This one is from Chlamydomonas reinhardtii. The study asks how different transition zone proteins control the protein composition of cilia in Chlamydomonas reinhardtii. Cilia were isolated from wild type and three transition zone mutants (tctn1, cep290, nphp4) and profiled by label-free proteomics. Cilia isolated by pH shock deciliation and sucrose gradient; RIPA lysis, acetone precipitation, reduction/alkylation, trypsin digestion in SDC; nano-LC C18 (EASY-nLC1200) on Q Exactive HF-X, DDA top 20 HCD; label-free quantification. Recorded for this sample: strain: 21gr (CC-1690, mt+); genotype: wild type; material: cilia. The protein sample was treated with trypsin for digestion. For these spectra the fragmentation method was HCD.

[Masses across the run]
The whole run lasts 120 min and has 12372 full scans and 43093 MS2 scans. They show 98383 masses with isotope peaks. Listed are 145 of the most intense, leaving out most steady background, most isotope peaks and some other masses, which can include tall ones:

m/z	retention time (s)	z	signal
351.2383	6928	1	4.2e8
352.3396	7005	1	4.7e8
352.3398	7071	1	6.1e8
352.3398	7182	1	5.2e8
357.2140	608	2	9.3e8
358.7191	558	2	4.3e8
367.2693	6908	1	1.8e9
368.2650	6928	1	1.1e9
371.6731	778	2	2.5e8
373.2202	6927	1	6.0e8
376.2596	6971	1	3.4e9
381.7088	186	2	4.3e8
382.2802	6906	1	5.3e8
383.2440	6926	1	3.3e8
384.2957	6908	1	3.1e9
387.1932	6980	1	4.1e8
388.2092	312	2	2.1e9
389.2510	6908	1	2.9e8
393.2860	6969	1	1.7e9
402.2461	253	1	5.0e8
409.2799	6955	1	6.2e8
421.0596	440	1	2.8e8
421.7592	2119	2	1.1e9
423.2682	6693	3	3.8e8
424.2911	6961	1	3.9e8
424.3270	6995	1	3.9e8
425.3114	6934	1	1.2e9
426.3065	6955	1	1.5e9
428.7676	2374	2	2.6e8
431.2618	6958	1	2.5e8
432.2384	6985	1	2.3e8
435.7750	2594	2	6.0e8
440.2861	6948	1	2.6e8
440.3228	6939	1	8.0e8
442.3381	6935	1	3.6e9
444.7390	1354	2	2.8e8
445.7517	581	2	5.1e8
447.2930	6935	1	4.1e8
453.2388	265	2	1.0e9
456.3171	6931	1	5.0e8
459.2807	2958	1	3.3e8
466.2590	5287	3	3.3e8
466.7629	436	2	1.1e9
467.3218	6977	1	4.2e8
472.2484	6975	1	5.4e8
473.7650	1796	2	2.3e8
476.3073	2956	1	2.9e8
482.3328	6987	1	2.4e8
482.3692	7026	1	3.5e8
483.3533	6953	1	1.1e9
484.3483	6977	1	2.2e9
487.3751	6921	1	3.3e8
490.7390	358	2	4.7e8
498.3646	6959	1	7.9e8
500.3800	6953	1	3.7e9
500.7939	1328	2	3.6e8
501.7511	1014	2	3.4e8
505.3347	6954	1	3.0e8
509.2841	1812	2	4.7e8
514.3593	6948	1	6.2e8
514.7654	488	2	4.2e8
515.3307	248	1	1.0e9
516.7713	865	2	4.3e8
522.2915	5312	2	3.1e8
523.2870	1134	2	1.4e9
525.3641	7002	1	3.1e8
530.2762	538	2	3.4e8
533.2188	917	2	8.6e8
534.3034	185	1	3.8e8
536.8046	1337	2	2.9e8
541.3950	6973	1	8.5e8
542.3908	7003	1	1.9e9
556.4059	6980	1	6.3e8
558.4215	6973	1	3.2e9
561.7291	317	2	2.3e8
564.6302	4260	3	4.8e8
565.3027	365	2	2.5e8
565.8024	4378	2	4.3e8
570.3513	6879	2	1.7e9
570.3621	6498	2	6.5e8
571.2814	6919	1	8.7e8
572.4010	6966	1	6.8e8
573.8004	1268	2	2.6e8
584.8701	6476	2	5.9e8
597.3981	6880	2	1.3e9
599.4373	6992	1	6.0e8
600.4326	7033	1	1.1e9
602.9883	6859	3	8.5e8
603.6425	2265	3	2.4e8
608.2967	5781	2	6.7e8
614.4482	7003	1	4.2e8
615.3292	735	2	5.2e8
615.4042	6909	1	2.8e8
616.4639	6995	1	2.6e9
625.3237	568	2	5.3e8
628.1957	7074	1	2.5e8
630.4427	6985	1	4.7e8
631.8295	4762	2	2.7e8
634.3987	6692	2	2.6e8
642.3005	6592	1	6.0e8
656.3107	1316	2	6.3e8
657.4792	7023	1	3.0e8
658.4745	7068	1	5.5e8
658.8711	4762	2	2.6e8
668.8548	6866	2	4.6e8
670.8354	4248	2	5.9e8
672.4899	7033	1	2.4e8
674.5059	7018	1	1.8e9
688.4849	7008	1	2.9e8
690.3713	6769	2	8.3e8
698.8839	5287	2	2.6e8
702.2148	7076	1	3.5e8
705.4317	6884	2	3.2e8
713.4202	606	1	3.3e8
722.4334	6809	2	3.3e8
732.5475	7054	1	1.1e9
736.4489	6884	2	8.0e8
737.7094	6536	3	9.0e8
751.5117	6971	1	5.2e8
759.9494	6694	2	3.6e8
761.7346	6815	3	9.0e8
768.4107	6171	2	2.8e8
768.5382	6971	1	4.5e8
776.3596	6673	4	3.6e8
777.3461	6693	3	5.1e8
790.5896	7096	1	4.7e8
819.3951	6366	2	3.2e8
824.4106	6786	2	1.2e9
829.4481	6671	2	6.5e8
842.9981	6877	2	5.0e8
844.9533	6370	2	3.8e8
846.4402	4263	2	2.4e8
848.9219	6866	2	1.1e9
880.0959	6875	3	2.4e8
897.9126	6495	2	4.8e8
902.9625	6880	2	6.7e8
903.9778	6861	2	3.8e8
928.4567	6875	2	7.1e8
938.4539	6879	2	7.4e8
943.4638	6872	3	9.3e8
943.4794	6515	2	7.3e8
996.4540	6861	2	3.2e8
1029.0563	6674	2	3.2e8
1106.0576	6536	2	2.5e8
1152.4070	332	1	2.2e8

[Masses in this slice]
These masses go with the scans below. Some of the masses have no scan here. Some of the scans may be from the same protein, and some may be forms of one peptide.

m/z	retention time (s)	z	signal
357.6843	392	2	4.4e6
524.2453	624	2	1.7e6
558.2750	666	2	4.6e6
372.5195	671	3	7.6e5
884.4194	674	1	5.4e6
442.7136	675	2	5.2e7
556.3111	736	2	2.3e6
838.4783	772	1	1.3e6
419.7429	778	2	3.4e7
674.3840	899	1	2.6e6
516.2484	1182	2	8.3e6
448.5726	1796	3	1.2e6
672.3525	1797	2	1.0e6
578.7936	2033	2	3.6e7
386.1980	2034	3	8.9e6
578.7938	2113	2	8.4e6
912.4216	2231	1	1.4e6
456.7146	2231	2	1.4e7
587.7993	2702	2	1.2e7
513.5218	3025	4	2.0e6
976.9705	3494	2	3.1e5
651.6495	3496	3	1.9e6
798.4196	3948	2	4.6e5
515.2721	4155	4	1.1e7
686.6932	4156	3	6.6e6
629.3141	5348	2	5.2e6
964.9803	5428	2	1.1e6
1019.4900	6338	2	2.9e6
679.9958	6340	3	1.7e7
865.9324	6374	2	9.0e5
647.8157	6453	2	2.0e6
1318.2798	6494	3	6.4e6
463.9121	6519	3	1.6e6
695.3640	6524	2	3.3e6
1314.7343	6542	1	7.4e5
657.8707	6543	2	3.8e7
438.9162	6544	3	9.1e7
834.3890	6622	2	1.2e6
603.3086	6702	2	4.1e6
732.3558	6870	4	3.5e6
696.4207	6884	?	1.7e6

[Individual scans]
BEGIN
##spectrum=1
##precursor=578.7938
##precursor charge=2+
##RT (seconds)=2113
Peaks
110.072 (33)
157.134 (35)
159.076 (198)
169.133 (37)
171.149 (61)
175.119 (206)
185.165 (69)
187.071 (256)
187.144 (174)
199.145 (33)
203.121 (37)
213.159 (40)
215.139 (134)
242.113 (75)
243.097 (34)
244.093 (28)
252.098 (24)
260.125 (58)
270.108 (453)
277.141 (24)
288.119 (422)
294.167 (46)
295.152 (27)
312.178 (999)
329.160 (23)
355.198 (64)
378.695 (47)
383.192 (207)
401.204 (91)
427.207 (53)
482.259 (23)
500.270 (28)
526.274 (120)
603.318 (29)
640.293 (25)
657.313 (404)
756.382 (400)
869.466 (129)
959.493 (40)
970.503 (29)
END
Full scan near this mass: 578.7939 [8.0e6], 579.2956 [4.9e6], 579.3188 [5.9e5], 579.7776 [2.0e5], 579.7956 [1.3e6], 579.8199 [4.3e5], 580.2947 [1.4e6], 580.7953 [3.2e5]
Identified fragments: y1 (175.12), y2 (312.18), y3 (427.21), y4 (526.27), y5 (657.31), y5^2+ (329.16), y6 (756.38), y6^2+ (378.70), y7 (869.47), b2 (187.07), b3 (288.12), b4 (401.20), b5 (500.27), y2-H2O (294.17), y2-NH3 (295.15), y5-NH3 (640.29), b3-H2O (270.11), b4-H2O (383.19), b5-H2O (482.26), a2 (159.08), a3 (260.13), internal LV-CO (185.17), internal TL-CO (187.14), internal LV (213.16), internal TL (215.14), imm H (110.07)
Hits:
  DATLVMVDHR [0.99]
Protein: Uncharacterized protein (CHLRE_02g142126v5, A8JDK1)

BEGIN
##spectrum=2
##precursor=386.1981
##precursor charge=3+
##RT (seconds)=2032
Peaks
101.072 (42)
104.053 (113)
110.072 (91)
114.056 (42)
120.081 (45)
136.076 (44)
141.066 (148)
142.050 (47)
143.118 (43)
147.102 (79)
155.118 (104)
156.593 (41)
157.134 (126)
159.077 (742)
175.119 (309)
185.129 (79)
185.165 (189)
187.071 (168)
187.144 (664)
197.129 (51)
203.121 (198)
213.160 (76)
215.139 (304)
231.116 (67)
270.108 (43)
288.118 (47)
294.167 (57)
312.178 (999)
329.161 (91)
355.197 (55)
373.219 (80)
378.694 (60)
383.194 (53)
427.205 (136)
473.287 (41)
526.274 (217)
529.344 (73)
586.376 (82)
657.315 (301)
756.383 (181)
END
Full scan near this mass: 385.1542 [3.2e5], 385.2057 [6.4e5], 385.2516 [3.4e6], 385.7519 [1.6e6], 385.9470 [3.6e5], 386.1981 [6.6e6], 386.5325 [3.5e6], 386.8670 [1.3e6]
The same neutral mass as scan 1, in a different charge state. Recurring here: scan 1's y1, y2, y3, y4, y5, y5^2+, y6 and y6^2+.
Identified fragments: y1 (175.12), y2 (312.18), y2^2+ (156.59), y3 (427.21), y4 (526.27), y5 (657.32), y5^2+ (329.16), y6 (756.38), y6^2+ (378.69), b2 (187.07), b3 (288.12), y2-H2O (294.17), b3-H2O (270.11), b4-H2O (383.19), a2 (159.08), internal LV-CO (185.17), internal TL-CO (187.14), internal TL-H2O (197.13), internal VM-CO (203.12), internal LV (213.16), internal TL (215.14), internal VM (231.12), imm M (104.05), imm H (110.07)
Hits:
  DATLVMVDHR [0.99]
Protein: Uncharacterized protein (CHLRE_02g142126v5, A8JDK1)

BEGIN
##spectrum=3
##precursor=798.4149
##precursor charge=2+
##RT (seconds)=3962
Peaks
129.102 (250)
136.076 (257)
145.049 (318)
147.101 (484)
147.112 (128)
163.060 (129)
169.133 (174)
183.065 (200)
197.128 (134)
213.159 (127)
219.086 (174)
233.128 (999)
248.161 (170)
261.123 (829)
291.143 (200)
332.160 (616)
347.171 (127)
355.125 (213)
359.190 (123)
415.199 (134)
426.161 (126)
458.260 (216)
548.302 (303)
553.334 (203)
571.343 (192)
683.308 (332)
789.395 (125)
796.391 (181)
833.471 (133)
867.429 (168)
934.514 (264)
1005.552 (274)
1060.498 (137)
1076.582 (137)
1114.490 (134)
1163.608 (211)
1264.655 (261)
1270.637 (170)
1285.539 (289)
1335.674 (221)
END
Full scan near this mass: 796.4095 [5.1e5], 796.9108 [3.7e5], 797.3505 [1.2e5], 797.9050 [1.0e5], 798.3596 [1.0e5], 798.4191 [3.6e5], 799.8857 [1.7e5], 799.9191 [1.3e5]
Identified fragments: y1 (147.11), y2 (248.16), y6 (548.30), y9 (833.47), y10 (934.51), y11 (1005.55), y12 (1076.58), y13 (1163.61), y14 (1264.66), b2 (261.12), b3 (332.16), y1-H2O (129.10), b4-H2O (415.20), a2 (233.13), imm Y (136.08)
Hits:
  PYATSAATATLGGVSTK [0.90]
Protein: Pherophorin domain-containing protein (CHLRE_07g330750v5, A0A2K3DJV6)

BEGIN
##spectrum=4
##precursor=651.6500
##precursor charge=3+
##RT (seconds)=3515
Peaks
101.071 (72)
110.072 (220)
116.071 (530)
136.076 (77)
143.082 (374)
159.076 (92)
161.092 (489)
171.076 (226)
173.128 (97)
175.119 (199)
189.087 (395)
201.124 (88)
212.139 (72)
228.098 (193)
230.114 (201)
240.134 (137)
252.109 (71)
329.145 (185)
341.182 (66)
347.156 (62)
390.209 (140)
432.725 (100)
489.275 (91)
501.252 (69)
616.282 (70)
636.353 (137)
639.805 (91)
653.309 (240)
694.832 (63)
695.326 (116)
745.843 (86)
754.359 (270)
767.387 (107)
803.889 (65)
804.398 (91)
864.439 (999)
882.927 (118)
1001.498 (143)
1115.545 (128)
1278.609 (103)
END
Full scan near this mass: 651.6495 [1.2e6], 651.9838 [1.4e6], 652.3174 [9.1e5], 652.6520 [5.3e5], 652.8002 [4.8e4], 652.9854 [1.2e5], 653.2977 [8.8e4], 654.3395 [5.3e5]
Identified fragments: y1 (175.12), y3 (390.21), y4 (489.28), y6 (767.39), y7 (864.44), y7^2+ (432.73), y8 (1001.50), y8^2+ (501.25), y9 (1115.55), y10 (1278.61), y10^2+ (639.81), y12^2+ (754.36), y13^2+ (803.89), y15^2+ (882.93), b2 (189.09), b4 (347.16), y11-H2O^2+ (694.83), y11-NH3^2+ (695.33), y12-NH3^2+ (745.84), b2-H2O (171.08), b3-H2O (228.10), b4-H2O (329.15), a2 (161.09), internal TG (159.08), internal TV-CO (173.13), internal TV (201.12), internal TQ (230.11), internal NH (252.11), imm Q (101.07), imm H (110.07), imm Y (136.08), y13^2+ iso1 (804.40)
Hits:
  STGTVTQYNHPMFVSQR [0.99]
Protein: Uncharacterized protein (CHLRE_11g467561v5, A8JF23)

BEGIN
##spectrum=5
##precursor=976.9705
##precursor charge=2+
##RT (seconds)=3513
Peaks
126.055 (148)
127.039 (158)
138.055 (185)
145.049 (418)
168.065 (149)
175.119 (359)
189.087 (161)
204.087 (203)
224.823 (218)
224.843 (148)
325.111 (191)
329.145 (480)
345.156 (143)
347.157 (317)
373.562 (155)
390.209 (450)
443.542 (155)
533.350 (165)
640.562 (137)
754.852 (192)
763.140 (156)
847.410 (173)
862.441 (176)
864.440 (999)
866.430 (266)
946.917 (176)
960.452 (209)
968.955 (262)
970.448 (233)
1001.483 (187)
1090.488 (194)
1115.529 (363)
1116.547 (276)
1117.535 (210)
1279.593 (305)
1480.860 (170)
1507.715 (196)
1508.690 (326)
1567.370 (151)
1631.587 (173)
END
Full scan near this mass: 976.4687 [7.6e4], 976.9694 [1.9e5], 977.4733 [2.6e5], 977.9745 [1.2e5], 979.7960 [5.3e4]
Same neutral mass as scan 4, at another charge and at about the same time. The peaks in common include scan 4's b2, b4, y1, y3, y7, y8 and y9.
Identified fragments: y1 (175.12), y3 (390.21), y7 (864.44), y8 (1001.48), y9 (1115.53), y12 (1507.72), b2 (189.09), b4 (347.16), y7-NH3 (847.41), b4-H2O (329.15)
Hits:
  STGTVTQYNHPMFVSQR [0.99]
Protein: Uncharacterized protein (CHLRE_11g467561v5, A8JF23)

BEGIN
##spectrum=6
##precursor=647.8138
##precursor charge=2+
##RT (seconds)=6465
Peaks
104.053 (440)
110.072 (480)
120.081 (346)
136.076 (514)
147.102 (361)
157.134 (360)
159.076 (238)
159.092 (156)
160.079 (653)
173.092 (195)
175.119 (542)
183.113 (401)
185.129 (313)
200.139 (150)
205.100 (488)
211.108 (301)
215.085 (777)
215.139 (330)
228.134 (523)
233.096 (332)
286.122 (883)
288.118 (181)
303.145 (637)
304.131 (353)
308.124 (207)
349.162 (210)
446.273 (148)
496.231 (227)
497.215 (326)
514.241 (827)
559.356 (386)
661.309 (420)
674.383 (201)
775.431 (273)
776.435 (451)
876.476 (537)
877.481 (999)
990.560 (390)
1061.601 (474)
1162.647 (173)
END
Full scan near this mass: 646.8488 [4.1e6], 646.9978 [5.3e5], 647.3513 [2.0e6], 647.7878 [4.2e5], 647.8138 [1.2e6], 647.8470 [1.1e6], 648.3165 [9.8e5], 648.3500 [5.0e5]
Identified fragments: y2 (303.15), y4 (514.24), y5 (661.31), b2 (228.13), y4-H2O (496.23), y4-NH3 (497.22), b2-NH3 (211.11), a2 (200.14), internal SGY (308.12), internal PNH (349.16), imm H (110.07), imm F (120.08), imm Y (136.08)
Hits:
  LNSGYVFPNHF [0.85]
Protein: Uncharacterized protein (CHLRE_02g142126v5, A8JDK1)

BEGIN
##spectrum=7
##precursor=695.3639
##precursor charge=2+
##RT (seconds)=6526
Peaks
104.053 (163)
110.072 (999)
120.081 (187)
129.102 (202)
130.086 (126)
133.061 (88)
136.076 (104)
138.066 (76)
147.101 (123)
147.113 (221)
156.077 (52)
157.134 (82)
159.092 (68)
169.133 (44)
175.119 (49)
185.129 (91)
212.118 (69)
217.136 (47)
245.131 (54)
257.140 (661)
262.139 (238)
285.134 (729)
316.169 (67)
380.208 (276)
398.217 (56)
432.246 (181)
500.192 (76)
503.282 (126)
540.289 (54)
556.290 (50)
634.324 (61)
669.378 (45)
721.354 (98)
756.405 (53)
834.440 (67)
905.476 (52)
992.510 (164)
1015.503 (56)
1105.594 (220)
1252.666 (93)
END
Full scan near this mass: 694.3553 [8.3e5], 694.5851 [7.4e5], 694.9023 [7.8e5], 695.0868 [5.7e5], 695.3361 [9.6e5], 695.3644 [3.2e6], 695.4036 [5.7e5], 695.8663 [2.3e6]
Identified fragments: y1 (147.11), y2 (262.14), y4 (432.25), y5 (503.28), y6 (634.32), y7 (721.35), y8 (834.44), y9 (905.48), y10 (992.51), y11 (1105.59), y12 (1252.67), b2 (285.13), b3 (398.22), b5 (556.29), b6 (669.38), b7 (756.41), b10 (1015.50), y1-H2O (129.10), y1-NH3 (130.09), b3-H2O (380.21), a2 (257.14), internal AL-CO (157.13), internal AL (185.13), imm M (104.05), imm H (110.07), imm F (120.08)
Hits:
  HFLSALSMAGIDK [0.99]
Protein: Uncharacterized protein (CHLRE_02g142126v5, A8JDK1)

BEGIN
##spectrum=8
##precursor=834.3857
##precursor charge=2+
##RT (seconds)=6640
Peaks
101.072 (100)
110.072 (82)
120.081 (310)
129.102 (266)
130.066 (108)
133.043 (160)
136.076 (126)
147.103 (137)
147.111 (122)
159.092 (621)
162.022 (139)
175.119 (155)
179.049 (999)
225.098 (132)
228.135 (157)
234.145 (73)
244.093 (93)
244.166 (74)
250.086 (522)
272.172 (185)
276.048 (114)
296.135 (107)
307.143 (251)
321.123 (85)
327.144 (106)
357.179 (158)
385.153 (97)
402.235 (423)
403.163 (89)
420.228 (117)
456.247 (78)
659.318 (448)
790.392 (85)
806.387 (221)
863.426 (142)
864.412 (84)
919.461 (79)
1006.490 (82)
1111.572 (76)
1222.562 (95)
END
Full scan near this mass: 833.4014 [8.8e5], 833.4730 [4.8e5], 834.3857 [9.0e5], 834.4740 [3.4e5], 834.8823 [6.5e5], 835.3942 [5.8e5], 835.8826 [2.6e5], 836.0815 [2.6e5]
Identified fragments: y1 (147.11), y2 (234.15), y4 (402.24), y6 (659.32), y7 (806.39), y8 (919.46), y9 (1006.49), y11 (1222.56), y1-H2O (129.10), b3-H2O (327.14), imm F (120.08), imm C(cam) (133.04), imm W (159.09)
Hits:
  ASWTDTSLFPC(cam)PASK [0.90]
Protein: Pherophorin domain-containing protein (CHLRE_07g330750v5, A0A2K3DJV6)

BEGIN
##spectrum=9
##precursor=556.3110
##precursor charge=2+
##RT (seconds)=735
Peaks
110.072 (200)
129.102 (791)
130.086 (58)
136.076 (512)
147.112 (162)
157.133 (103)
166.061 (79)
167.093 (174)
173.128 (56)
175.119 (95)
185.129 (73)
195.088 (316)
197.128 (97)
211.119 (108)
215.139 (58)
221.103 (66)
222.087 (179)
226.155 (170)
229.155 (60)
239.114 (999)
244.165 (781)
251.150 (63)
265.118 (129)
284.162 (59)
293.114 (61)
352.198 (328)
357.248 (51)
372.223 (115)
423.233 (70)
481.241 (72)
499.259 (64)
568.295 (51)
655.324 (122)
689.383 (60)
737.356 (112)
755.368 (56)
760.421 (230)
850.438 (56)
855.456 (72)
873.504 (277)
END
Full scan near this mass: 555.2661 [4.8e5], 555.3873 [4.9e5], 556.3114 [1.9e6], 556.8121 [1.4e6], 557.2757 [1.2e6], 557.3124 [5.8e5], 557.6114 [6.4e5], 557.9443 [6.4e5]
Identified fragments: y1 (147.11), y2 (244.17), y3 (357.25), y7 (689.38), y8 (760.42), y9 (873.50), b2 (239.11), b3 (352.20), b4 (423.23), b8 (755.37), y1-H2O (129.10), y1-NH3 (130.09), y2-H2O (226.16), b2-H2O (221.10), b8-H2O (737.36), b9-H2O (850.44), a2 (211.12), internal LA-CO (157.13), internal LA (185.13), internal HL (251.15), imm H (110.07)
Hits:
  THLATSGSLPK [0.99]
Protein: Uncharacterized protein (CHLRE_11g467561v5, A8JF23)

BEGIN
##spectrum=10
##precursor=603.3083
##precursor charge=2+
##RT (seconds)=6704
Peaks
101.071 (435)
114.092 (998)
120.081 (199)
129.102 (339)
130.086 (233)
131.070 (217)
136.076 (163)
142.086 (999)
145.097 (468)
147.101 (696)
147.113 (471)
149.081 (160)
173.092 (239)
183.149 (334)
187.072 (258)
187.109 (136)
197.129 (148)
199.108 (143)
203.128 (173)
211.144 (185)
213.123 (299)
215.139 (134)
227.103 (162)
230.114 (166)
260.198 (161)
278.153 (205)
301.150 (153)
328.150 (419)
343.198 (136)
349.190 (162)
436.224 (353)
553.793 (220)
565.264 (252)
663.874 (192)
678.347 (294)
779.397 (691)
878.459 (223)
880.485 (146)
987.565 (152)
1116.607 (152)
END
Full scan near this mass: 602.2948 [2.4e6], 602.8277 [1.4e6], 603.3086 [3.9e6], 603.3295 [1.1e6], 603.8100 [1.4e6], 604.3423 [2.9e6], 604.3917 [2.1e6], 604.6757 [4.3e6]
Identified fragments: y1 (147.11), y2 (278.15), y3 (349.19), y4 (436.22), y5 (565.26), y6 (678.35), y7 (779.40), y8 (878.46), b1 (142.09), b2 (213.12), b3 (328.15), y1-H2O (129.10), y1-NH3 (130.09), a1 (114.09), internal AD (187.07), internal TL-H2O (197.13), internal TL (215.14)
Hits:
  (ac)-VADVTLESAMK [0.99]
Protein: Uncharacterized protein (CHLRE_02g142126v5, A8JDK1)

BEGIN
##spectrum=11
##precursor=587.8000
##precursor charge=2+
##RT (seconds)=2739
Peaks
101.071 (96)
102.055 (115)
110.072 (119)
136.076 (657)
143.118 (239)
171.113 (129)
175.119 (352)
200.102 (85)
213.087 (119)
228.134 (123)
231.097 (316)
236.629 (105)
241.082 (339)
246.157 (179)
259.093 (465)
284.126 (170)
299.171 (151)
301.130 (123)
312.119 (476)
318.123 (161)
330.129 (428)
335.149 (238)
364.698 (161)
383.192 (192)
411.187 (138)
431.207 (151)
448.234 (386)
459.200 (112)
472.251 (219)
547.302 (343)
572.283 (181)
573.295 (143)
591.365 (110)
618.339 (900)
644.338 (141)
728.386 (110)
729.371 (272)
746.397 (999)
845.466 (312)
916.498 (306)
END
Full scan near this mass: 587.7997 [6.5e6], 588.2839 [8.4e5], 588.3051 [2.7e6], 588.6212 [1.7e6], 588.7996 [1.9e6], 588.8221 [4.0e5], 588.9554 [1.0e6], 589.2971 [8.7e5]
Identified fragments: y1 (175.12), y2 (335.15), y3 (448.23), y4 (547.30), y5 (618.34), y6 (746.40), y7 (845.47), y8 (916.50), b2 (259.09), b3 (330.13), y2-NH3 (318.12), y3-NH3 (431.21), y6-NH3 (729.37), b2-H2O (241.08), b3-H2O (312.12), b4-H2O (411.19), a1 (102.06), a2 (231.10), internal AV-CO (143.12), internal AV (171.11), internal QA (200.10), internal VQ (228.13), internal AVQ (299.17), imm Q (101.07)
Hits:
  EEAVQAVIC(cam)R [0.99]
Protein: Uncharacterized protein (CHLRE_02g142126v5, A8JDK1)
Probably mixed in: YTGHIPASEYATPEAR (3+), giving y2 (246.16), b4 (459.20), y4 (472.25), b5 (572.28), y5 (573.30), y6 (644.34)

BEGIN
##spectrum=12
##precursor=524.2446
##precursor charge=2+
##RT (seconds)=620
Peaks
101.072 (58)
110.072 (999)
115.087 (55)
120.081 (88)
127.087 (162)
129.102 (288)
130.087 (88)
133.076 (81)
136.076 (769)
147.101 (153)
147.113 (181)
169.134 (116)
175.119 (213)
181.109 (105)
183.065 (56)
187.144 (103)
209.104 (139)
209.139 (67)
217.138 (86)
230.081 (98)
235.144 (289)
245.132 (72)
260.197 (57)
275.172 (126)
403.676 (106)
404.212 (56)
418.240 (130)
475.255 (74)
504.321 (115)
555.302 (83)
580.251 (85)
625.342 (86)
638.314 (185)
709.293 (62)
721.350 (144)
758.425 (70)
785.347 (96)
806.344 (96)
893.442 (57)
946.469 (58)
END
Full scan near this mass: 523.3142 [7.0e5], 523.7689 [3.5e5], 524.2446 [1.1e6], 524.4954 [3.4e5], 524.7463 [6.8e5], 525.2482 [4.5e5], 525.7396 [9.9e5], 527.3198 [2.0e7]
Identified fragments: y1 (147.11), y3 (275.17), y4 (404.21), y5 (475.26), y6 (638.31), y7 (785.35), y1-H2O (129.10), y1-NH3 (130.09), y7-CH4SO (721.35), b2-H2O (245.13), a2 (235.14), imm Y (136.08)
Hits:
  VYM(ox)YAEGAK [0.99]
Protein: Uncharacterized protein (CHLRE_11g467561v5, A8JF23)

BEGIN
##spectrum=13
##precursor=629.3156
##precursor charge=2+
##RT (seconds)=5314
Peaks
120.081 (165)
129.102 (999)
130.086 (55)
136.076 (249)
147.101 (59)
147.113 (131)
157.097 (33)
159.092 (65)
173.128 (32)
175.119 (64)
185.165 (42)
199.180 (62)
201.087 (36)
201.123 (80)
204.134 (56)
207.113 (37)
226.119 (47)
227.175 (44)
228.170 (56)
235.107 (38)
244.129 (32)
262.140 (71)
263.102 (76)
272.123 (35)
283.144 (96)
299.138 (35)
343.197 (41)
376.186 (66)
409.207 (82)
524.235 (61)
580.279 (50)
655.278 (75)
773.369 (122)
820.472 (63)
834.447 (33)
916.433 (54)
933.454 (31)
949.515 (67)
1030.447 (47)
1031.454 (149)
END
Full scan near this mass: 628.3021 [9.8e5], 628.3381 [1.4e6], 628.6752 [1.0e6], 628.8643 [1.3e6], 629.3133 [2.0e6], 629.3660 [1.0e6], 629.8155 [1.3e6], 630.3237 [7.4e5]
Identified fragments: y1 (147.11), y2 (262.14), y3 (409.21), y4 (524.24), y5 (655.28), y8 (1030.45), b2 (228.17), b3 (343.20), y1-H2O (129.10), y1-NH3 (130.09), y2-H2O (244.13), internal DFI (376.19), imm F (120.08)
Hits:
  VKDFIMDFDK [0.99]
Protein: Uncharacterized protein (CHLRE_02g142126v5, A8JDK1)

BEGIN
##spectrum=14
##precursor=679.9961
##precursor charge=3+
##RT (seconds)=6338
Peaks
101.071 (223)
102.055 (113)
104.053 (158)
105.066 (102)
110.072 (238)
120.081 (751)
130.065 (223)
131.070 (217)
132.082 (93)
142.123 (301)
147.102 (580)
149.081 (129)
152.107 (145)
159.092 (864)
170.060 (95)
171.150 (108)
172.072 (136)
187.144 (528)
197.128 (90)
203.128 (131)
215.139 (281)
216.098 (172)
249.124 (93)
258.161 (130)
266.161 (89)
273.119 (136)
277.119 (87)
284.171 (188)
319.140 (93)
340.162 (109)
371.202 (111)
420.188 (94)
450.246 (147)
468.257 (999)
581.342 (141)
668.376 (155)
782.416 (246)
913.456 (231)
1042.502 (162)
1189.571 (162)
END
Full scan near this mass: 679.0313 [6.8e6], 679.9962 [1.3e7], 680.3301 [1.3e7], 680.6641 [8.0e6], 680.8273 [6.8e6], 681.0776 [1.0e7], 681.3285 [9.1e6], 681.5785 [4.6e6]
Identified fragments: y2 (284.17), y3 (371.20), y4 (468.26), y5 (581.34), y6 (668.38), y7 (782.42), y8 (913.46), y9 (1042.50), y10 (1189.57), b2 (215.14), y2-H2O (266.16), y4-H2O (450.25), b2-H2O (197.13), a2 (187.14), internal GN (172.07), internal SQ (216.10), internal FT (249.12), internal TGN (273.12), internal FE (277.12), internal GNF (319.14), internal TGNF (420.19), imm Q (101.07), imm E (102.06), imm M (104.05), imm H (110.07), imm F (120.08)
Hits:
  LTGNFTSQFEMNSLPSHK [0.99]
Protein: Uncharacterized protein (CHLRE_11g467561v5, A8JF23)

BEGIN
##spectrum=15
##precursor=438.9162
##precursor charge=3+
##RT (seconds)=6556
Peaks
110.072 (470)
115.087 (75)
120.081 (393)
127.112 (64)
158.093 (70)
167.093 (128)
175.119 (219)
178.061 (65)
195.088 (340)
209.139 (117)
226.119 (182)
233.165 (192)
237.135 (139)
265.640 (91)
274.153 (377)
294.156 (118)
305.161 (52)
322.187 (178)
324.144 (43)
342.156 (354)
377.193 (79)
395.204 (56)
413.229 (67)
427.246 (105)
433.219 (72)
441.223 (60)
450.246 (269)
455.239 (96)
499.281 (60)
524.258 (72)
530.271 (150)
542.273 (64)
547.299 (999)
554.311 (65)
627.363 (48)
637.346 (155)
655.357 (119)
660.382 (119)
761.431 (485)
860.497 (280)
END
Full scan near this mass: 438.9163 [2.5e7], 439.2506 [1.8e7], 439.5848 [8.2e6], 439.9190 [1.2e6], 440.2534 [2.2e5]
Identified fragments: y1 (175.12), y2 (322.19), y3 (450.25), y4 (547.30), y4^2+ (274.15), y5 (660.38), y6 (761.43), y7 (860.50), y8^2+ (499.28), b4 (455.24), b5 (554.31), b6 (655.36), y1-NH3 (158.09), y2-NH3 (305.16), y3-NH3 (433.22), y4-NH3 (530.27), y4-NH3^2+ (265.64), b6-H2O (637.35), a2 (233.17), a4 (427.25), a6 (627.36), internal GH-CO (167.09), internal GH (195.09), internal HV-CO (209.14), internal PQ (226.12), internal HV (237.14), internal GHV (294.16), internal FGH (342.16), internal GHVT (395.20), internal FGHV (441.22), imm H (110.07), imm F (120.08)
Hits:
  LFGHVTLPQFR [0.99]
Protein: Uncharacterized protein (CHLRE_02g142126v5, A8JDK1)

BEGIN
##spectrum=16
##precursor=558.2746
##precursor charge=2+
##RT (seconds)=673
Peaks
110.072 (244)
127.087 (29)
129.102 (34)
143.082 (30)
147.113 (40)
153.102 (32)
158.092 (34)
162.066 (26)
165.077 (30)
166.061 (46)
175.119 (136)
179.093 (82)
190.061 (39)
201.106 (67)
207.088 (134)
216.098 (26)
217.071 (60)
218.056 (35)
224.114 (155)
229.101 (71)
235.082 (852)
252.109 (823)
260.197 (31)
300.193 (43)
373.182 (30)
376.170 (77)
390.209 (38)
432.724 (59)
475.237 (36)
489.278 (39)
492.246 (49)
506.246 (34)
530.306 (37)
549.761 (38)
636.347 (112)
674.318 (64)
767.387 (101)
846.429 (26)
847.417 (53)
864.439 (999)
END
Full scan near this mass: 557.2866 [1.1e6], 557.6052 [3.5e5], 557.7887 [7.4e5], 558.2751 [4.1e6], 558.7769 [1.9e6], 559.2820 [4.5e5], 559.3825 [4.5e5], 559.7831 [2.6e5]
Relative to scan 5, the neutral mass is about 837.39 Da lighter. The peaks in common include that scan's y1, y3 and y7.
Identified fragments: y1 (175.12), y3 (390.21), y4 (489.28), y5 (636.35), y6 (767.39), y7 (864.44), y7^2+ (432.72), b2 (252.11), y1-NH3 (158.09), y3-NH3 (373.18), y7-H2O (846.43), y7-NH3 (847.42), y8-H2O^2+ (492.25), b2-NH3 (235.08), a2 (224.11), p-NH3^2+ (549.76), internal PM-CO (201.11), internal SQ (216.10), internal PM (229.10), internal PMF (376.17), internal PMFV (475.24), imm H (110.07)
Hits:
  NHPMFVSQR [0.99]
Protein: Uncharacterized protein (CHLRE_11g467561v5, A8JF23)

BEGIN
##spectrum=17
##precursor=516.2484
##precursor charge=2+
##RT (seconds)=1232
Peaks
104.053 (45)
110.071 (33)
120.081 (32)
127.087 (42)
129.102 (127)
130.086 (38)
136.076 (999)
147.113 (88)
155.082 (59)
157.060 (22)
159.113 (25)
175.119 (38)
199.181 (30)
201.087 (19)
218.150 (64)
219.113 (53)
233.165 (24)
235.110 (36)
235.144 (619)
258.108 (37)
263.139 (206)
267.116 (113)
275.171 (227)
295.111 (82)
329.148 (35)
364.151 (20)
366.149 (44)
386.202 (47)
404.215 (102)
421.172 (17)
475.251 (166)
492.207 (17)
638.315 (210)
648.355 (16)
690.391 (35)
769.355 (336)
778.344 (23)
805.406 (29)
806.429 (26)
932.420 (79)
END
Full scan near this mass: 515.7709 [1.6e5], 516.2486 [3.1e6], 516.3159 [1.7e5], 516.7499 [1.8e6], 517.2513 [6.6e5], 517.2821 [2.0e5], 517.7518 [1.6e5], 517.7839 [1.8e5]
Against scan 12, this peptide measures about 15.99 Da lighter. Shared peaks include that scan's y1, y3, y4, y5 and y6. Moved by the same mass: scan 12's y7 to 769.36.
Identified fragments: y1 (147.11), y2 (218.15), y3 (275.17), y4 (404.22), y5 (475.25), y6 (638.32), y7 (769.36), y8 (932.42), b2 (263.14), y1-H2O (129.10), y1-NH3 (130.09), y4-H2O (386.20), a2 (235.14), internal AE (201.09), internal AEG (258.11), internal YM-CO (267.12), internal YM (295.11), internal AEGA (329.15), internal YAE (364.15), internal MYA (366.15), internal YAEG (421.17), imm M (104.05), imm Y (136.08)
Hits:
  VYMYAEGAK [0.99]
Protein: Uncharacterized protein (CHLRE_11g467561v5, A8JF23)

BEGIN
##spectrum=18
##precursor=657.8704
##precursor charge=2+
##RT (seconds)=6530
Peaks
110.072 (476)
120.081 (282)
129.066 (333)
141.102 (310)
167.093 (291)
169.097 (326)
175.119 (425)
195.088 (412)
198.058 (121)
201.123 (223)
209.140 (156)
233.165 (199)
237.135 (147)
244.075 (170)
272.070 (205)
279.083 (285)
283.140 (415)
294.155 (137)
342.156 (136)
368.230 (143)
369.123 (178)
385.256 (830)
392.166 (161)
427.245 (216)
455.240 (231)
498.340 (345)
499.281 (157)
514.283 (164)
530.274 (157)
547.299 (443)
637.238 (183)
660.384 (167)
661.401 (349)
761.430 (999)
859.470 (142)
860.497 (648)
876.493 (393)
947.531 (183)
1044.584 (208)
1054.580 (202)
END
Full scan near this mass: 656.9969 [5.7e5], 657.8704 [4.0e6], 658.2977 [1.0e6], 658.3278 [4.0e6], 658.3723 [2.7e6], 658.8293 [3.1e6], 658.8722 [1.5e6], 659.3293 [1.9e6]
Same neutral mass as scan 15, in a different charge state and at about the same time. The peaks in common include scan 15's b4, y1, y4, y5, y6, y7 and y8^2+.
Identified fragments: y1 (175.12), y4 (547.30), y5 (660.38), y6 (761.43), y7 (860.50), y8^2+ (499.28), y9 (1054.58), b4 (455.24), y4-NH3 (530.27), a2 (233.17), a4 (427.25), internal GHV (294.16), internal FGH (342.16), imm H (110.07), imm F (120.08)
Hits:
  LFGHVTLPQFR [0.99]
Protein: Uncharacterized protein (CHLRE_02g142126v5, A8JDK1)

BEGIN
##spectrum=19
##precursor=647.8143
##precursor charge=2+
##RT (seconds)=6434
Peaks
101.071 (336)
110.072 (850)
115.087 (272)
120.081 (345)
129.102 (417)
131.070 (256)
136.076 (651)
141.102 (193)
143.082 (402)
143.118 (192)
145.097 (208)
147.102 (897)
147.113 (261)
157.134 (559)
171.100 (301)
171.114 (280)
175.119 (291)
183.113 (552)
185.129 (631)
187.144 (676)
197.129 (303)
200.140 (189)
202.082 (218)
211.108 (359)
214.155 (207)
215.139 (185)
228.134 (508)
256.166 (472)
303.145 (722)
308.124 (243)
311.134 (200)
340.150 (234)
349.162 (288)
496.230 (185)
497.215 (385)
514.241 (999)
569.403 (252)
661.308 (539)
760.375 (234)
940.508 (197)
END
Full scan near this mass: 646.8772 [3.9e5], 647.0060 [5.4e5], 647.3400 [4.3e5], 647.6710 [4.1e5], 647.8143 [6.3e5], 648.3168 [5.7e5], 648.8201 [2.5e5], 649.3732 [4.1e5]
Same precursor as scan 6. Recurring here: that scan's b2, y2, y4 and y5.
Identified fragments: y2 (303.15), y4 (514.24), y5 (661.31), y6 (760.38), b2 (228.13), y4-H2O (496.23), y4-NH3 (497.22), b2-NH3 (211.11), a2 (200.14), internal SGY (308.12), internal PNH (349.16), imm H (110.07), imm F (120.08), imm Y (136.08)
Hits:
  LNSGYVFPNHF [0.99]
Protein: Uncharacterized protein (CHLRE_02g142126v5, A8JDK1)

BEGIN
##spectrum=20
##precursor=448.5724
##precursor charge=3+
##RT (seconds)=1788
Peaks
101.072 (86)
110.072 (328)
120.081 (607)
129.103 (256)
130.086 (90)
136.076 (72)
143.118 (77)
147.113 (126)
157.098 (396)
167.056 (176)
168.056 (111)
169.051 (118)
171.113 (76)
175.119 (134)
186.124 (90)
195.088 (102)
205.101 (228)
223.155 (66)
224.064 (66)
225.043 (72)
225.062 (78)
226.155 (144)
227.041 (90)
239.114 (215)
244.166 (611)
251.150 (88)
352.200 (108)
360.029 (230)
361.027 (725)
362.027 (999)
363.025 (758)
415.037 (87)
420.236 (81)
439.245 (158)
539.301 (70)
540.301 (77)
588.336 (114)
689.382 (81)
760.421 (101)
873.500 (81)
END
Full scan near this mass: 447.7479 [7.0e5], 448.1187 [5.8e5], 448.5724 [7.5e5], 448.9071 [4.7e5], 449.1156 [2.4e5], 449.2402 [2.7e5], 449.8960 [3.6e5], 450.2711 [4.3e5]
Compared with scan 9, the neutral mass is about 232.09 Da heavier. Recurring here: scan 9's y1, y2, y7, y8 and y9.
Identified fragments: y1 (147.11), y2 (244.17), y6 (588.34), y7 (689.38), y8 (760.42), y9 (873.50), y1-H2O (129.10), y1-NH3 (130.09), y2-H2O (226.16), a2 (205.10), internal THL (352.20), imm H (110.07)
Hits:
  TMTHLATSGSLPK [0.99]
Protein: Uncharacterized protein (CHLRE_11g467561v5, A8JF23)

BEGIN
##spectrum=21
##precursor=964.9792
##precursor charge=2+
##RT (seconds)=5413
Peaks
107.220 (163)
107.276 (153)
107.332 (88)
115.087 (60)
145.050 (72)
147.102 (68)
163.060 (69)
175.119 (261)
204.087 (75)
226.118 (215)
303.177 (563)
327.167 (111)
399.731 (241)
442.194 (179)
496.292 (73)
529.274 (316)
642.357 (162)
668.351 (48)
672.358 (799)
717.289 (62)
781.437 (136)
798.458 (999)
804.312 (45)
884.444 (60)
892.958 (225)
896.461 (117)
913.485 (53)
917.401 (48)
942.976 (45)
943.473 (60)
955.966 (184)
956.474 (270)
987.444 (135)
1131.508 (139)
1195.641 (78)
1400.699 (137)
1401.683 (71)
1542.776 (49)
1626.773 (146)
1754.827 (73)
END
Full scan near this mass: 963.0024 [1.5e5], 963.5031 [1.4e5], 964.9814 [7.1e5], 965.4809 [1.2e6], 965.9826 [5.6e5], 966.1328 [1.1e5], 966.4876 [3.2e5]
Identified fragments: y1 (175.12), y2 (303.18), y4 (529.27), y6 (798.46), y7 (913.49), y11^2+ (672.36), y15^2+ (892.96), b7 (717.29), b8 (804.31), b9 (917.40), b11 (1131.51), b13 (1400.70), b15 (1626.77), b16 (1754.83), y5-NH3 (668.35), y6-NH3 (781.44), y7-NH3 (896.46), y10-NH3 (1195.64), y13-NH3 (1542.78), y15-NH3^2+ (884.44), p-H2O^2+ (955.97), p-NH3^2+ (956.47), internal PQ (226.12), internal PQT (327.17), internal PQTD (442.19)
Hits:
  GSPQTDMSLVDLRPEQR [0.99]
Protein: Uncharacterized protein (CHLRE_11g467561v5, A8JF23)

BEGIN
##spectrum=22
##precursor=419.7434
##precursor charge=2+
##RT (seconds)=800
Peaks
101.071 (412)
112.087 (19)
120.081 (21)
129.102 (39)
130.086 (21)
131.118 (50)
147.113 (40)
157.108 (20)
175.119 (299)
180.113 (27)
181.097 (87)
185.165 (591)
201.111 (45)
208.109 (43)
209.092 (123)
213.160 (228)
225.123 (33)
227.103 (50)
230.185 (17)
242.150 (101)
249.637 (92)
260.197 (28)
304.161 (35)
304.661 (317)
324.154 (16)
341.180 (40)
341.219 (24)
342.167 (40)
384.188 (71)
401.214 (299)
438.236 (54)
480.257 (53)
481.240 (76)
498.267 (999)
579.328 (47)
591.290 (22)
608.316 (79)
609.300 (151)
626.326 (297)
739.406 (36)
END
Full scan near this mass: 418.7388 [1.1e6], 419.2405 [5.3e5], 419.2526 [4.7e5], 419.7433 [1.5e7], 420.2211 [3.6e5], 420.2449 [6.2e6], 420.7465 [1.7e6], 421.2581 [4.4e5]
Identified fragments: y1 (175.12), y2 (304.16), y3 (401.21), y4 (498.27), y4^2+ (249.64), y5 (626.33), y6 (739.41), b2 (213.16), b3 (341.22), y1-H2O (157.11), y3-NH3 (384.19), y4-H2O (480.26), y4-NH3 (481.24), y5-H2O (608.32), y5-NH3 (609.30), y5-H2O^2+ (304.66), a2 (185.17), internal PE-H2O (209.09), internal PE (227.10), internal LQ (242.15), internal PPE (324.15), imm Q (101.07), imm R-NH3 (112.09)
Hits:
  VLQPPER [0.99]
Protein: Uncharacterized protein (CHLRE_02g142126v5, A8JDK1)

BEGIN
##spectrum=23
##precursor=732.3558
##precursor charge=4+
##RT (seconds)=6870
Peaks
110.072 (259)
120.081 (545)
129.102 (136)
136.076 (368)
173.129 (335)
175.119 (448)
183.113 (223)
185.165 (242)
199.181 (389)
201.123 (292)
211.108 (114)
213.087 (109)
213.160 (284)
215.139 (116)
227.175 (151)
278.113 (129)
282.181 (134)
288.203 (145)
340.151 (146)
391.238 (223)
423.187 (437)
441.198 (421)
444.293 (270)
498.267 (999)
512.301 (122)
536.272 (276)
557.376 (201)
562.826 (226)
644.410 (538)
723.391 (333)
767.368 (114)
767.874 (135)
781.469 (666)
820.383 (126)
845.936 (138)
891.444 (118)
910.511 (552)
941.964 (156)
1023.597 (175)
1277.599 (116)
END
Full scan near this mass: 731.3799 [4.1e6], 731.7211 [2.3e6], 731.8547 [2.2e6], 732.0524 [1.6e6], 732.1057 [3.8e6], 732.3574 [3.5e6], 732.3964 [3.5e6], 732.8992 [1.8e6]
Identified fragments: y1 (175.12), y4 (498.27), y15^2+ (891.44), b12^2+ (767.37), imm H (110.07), imm F (120.08), imm Y (136.08), b12^2+ iso1 (767.87)
Hits:
  FLHEDKPEFINYIAFSC(cam)TVDPPER at M+2 [0.40]
Protein: Uncharacterized protein (CHLRE_02g142126v5, A8JDK1), if the peptide is right

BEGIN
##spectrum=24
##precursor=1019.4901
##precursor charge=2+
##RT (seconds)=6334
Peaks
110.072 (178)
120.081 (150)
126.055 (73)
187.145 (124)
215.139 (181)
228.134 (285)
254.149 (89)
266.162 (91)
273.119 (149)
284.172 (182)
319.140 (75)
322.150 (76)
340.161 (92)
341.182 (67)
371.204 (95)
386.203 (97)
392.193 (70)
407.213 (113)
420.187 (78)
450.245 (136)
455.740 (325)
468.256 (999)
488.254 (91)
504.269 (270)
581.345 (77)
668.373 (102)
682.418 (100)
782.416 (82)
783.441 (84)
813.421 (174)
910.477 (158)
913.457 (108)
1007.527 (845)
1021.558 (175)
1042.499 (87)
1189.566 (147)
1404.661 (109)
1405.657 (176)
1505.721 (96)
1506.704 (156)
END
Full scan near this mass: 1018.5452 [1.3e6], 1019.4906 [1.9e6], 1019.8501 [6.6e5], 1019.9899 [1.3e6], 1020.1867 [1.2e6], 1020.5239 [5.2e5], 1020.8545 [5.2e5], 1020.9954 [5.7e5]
The same neutral mass as scan 14, in a different charge state and at about the same time. Recurring here: that scan's y3, y4, y5, y6, y7, y8, y9 and y10.
Identified fragments: y2 (284.17), y3 (371.20), y4 (468.26), y5 (581.35), y6 (668.37), y7 (782.42), y8 (913.46), y9 (1042.50), y10 (1189.57), y12 (1404.66), b2 (215.14), b4 (386.20), y2-H2O (266.16), y4-H2O (450.25), b3-H2O (254.15), a2 (187.15), internal TGN (273.12), internal GNF (319.14), internal PSH (322.15), internal TGNF (420.19), imm H (110.07), imm F (120.08), y12 iso1 (1405.66)
Hits:
  LTGNFTSQFEMNSLPSHK [0.99]
Protein: Uncharacterized protein (CHLRE_11g467561v5, A8JF23)

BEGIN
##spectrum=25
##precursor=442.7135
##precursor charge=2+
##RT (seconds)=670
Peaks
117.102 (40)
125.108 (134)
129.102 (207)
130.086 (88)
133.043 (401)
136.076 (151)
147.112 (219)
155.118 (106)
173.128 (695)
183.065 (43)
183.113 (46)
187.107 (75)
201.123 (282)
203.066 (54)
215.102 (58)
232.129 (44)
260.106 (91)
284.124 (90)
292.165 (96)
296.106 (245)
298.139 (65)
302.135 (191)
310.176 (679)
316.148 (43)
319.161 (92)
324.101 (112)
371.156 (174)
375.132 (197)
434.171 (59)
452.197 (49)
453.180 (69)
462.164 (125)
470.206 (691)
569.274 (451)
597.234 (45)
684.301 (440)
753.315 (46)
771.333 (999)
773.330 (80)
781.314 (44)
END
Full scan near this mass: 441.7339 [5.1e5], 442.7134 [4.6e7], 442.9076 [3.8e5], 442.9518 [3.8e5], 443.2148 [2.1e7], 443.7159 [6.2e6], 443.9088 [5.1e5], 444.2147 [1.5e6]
Identified fragments: y1 (147.11), y2 (310.18), y3 (470.21), y4 (569.27), y5 (684.30), y6 (771.33), b2 (201.12), b3 (316.15), y1-H2O (129.10), y1-NH3 (130.09), y2-H2O (292.17), y3-H2O (452.20), y3-NH3 (453.18), y6-H2O (753.32), b2-H2O (183.11), b3-H2O (298.14), a2 (173.13), internal DV-CO (187.11), internal SD (203.07), internal DV (215.10), internal VC(cam) (260.11), internal SDV-H2O (284.12), internal C(cam)Y-CO (296.11), internal SDV (302.14), internal C(cam)Y (324.10), internal DVC(cam) (375.13), internal SDVC(cam) (462.16), imm C(cam) (133.04), imm Y (136.08)
Hits:
  LSDVC(cam)YK [0.99]
Protein: Uncharacterized protein (CHLRE_02g142126v5, A8JDK1)

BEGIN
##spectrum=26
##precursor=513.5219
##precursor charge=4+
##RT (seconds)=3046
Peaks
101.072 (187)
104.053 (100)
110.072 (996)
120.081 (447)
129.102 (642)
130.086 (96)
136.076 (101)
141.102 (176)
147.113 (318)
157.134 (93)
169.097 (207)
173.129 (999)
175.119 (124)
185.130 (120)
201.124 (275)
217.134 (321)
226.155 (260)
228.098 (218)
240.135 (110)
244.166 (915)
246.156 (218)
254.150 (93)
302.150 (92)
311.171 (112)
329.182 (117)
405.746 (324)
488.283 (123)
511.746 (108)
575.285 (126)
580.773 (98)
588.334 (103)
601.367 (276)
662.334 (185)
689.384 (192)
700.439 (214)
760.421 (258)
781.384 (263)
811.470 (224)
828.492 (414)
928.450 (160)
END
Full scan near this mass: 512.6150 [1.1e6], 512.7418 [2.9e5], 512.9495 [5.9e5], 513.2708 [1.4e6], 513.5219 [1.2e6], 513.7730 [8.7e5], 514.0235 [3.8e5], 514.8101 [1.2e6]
Identified fragments: y1 (147.11), y2 (244.17), y6 (588.33), y7 (689.38), y8 (760.42), b2 (226.16), y1-H2O (129.10), y1-NH3 (130.09), b10-H2O^2+ (511.75), b11-NH3^2+ (580.77), internal PAA (240.14), internal PAAA (311.17), imm M (104.05), imm H (110.07)
Hits:
  KPAAAMHTMTHLATSGSLPK at M+1 [0.90]
Protein: Uncharacterized protein (CHLRE_11g467561v5, A8JF23)

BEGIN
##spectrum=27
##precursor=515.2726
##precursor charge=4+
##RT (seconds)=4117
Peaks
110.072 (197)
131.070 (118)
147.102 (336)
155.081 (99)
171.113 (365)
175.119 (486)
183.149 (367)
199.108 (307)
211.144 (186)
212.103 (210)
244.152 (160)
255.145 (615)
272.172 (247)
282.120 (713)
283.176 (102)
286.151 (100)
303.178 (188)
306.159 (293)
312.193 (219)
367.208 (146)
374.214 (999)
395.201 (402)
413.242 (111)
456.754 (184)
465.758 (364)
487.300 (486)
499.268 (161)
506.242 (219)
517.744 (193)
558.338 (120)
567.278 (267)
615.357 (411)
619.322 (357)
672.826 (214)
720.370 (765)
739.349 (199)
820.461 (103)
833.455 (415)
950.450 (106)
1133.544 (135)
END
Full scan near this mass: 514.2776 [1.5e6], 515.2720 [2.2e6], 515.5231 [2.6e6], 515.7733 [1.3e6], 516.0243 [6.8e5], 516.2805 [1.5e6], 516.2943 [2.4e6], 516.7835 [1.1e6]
Identified fragments: y1 (175.12), y2 (303.18), y3 (374.21), y4 (487.30), y4^2+ (244.15), y5 (558.34), y6 (615.36), b3 (282.12), b4 (395.20), b10^2+ (517.74), b11 (1133.54), b11^2+ (567.28), b14^2+ (672.83), y2-NH3 (286.15), a4 (367.21), internal PG (155.08), internal LP-CO (183.15), internal LP (211.14), internal PGG (212.10), imm H (110.07)
Hits:
  SGHLPGYQGHVPGGVGAIAQR [0.99]
Protein: Uncharacterized protein (CHLRE_11g467561v5, A8JF23)

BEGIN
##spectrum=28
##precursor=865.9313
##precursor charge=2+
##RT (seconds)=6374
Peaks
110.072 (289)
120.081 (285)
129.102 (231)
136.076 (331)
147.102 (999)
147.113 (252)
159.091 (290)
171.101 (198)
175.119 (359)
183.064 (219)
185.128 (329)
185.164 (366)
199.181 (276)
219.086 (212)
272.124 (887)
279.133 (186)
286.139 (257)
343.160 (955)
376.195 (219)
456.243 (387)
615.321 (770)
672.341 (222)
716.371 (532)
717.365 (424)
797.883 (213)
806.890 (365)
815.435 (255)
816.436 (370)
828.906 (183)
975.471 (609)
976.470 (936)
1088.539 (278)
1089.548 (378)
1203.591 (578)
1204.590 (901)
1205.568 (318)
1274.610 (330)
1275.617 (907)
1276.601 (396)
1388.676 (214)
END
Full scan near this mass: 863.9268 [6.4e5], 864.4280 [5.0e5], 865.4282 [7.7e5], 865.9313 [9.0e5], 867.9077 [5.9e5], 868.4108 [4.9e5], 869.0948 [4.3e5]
Identified fragments: y1 (175.12), y4 (376.20), y7 (615.32), y8 (716.37), y9 (815.44), y10 (975.47), y11 (1088.54), y12 (1203.59), y13 (1274.61), b3 (272.12), b4 (343.16), b5 (456.24), internal DVA (286.14), y9 iso1 (816.44), y10 iso1 (976.47), y11 iso1 (1089.55), y12 iso1 (1204.59), y13 iso1 (1275.62)
Hits:
  GDVALADLC(cam)VTPAAGGSR at M+1 [0.99]
Protein: Pherophorin domain-containing protein (CHLRE_07g330750v5, A0A2K3DJV6)

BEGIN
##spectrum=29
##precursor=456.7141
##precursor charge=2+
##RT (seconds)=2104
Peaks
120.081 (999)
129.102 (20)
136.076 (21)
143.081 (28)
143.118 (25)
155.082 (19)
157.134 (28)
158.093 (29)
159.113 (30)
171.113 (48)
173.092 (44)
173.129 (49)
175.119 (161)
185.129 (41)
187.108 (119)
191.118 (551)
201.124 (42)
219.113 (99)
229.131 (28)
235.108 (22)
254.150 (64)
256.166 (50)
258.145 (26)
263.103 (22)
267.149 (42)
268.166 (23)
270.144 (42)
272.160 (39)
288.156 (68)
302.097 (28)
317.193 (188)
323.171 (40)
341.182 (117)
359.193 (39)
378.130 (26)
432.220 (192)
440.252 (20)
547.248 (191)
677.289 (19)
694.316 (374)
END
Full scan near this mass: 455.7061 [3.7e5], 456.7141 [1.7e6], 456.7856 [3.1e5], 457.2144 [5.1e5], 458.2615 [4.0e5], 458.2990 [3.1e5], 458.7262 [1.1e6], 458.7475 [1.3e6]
Identified fragments: y1 (175.12), y3 (317.19), y4 (432.22), y5 (547.25), y6 (694.32), b2 (219.11), y1-NH3 (158.09), y2-NH3 (229.13), y6-NH3 (677.29), a2 (191.12), internal AA (143.08), internal FD-CO (235.11), internal FD (263.10), internal DDA (302.10), internal FDD (378.13), imm F (120.08)
Hits:
  AFFDDAAR [0.99]
Protein: Uncharacterized protein (CHLRE_02g142126v5, A8JDK1)

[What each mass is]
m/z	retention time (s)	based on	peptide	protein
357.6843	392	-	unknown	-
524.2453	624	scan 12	VYM(ox)YAEGAK	Uncharacterized protein (A8JF23)
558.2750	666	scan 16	NHPMFVSQR	Uncharacterized protein (A8JF23)
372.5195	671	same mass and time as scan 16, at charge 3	NHPMFVSQR	Uncharacterized protein (A8JF23)
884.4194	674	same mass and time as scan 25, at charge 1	LSDVC(cam)YK	Uncharacterized protein (A8JDK1)
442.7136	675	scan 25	LSDVC(cam)YK	Uncharacterized protein (A8JDK1)
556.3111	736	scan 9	THLATSGSLPK	Uncharacterized protein (A8JF23)
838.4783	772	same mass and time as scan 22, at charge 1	VLQPPER	Uncharacterized protein (A8JDK1)
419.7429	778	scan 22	VLQPPER	Uncharacterized protein (A8JDK1)
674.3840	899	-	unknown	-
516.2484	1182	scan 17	VYMYAEGAK	Uncharacterized protein (A8JF23)
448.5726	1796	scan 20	TMTHLATSGSLPK	Uncharacterized protein (A8JF23)
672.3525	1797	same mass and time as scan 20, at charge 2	TMTHLATSGSLPK	Uncharacterized protein (A8JF23)
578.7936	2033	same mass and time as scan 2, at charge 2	DATLVMVDHR	Uncharacterized protein (A8JDK1)
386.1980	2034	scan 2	DATLVMVDHR	Uncharacterized protein (A8JDK1)
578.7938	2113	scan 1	DATLVMVDHR	Uncharacterized protein (A8JDK1)
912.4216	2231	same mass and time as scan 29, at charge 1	AFFDDAAR	Uncharacterized protein (A8JDK1)
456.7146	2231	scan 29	AFFDDAAR	Uncharacterized protein (A8JDK1)
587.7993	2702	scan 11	EEAVQAVIC(cam)R	Uncharacterized protein (A8JDK1)
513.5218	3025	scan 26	KPAAAMHTMTHLATSGSLPK at M+1	Uncharacterized protein (A8JF23)
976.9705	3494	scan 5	STGTVTQYNHPMFVSQR	Uncharacterized protein (A8JF23)
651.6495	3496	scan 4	STGTVTQYNHPMFVSQR	Uncharacterized protein (A8JF23)
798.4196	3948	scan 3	PYATSAATATLGGVSTK	Pherophorin domain-containing protein (A0A2K3DJV6)
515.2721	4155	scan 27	SGHLPGYQGHVPGGVGAIAQR	Uncharacterized protein (A8JF23)
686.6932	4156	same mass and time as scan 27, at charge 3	SGHLPGYQGHVPGGVGAIAQR	Uncharacterized protein (A8JF23)
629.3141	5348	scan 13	VKDFIMDFDK	Uncharacterized protein (A8JDK1)
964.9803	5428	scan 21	GSPQTDMSLVDLRPEQR	Uncharacterized protein (A8JF23)
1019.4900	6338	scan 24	LTGNFTSQFEMNSLPSHK	Uncharacterized protein (A8JF23)
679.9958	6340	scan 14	LTGNFTSQFEMNSLPSHK	Uncharacterized protein (A8JF23)
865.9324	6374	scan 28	GDVALADLC(cam)VTPAAGGSR at M+1	Pherophorin domain-containing protein (A0A2K3DJV6)
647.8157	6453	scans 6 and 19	LNSGYVFPNHF	Uncharacterized protein (A8JDK1)
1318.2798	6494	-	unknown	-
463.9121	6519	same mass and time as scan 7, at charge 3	HFLSALSMAGIDK	Uncharacterized protein (A8JDK1)
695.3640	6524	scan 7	HFLSALSMAGIDK	Uncharacterized protein (A8JDK1)
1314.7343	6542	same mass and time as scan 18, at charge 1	LFGHVTLPQFR	Uncharacterized protein (A8JDK1)
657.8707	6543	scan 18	LFGHVTLPQFR	Uncharacterized protein (A8JDK1)
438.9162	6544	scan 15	LFGHVTLPQFR	Uncharacterized protein (A8JDK1)
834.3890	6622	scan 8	ASWTDTSLFPC(cam)PASK	Pherophorin domain-containing protein (A0A2K3DJV6)
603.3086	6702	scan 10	(ac)-VADVTLESAMK	Uncharacterized protein (A8JDK1)
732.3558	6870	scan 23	FLHEDKPEFINYIAFSC(cam)TVDPPER at M+2 (only a guess)	Uncharacterized protein (A8JDK1), if the peptide is right
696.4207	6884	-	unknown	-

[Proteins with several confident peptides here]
- Scans 1, 2, 6, 7, 10, 11, 13, 15, 18, 19, 22, 25 and 29: 10 peptides of Uncharacterized protein (CHLRE_02g142126v5, A8JDK1). These scans cover residues 2-12, 25-56, 75-84, 126-149, 156-163 and 170-180 of its 230 residues. Scan 23 may belong here too.
- Scans 3, 8 and 28: 3 peptides of Pherophorin domain-containing protein (CHLRE_07g330750v5, A0A2K3DJV6). These scans cover residues 325-339, 685-701 and 734-751 of its 950 residues.
- Scans 4, 5, 9, 12, 14, 16, 17, 20, 21, 24, 26 and 27: 9 peptides of Uncharacterized protein (CHLRE_11g467561v5, A8JF23). These scans cover residues 18-52, 60-117 and 122-130 of its 146 residues.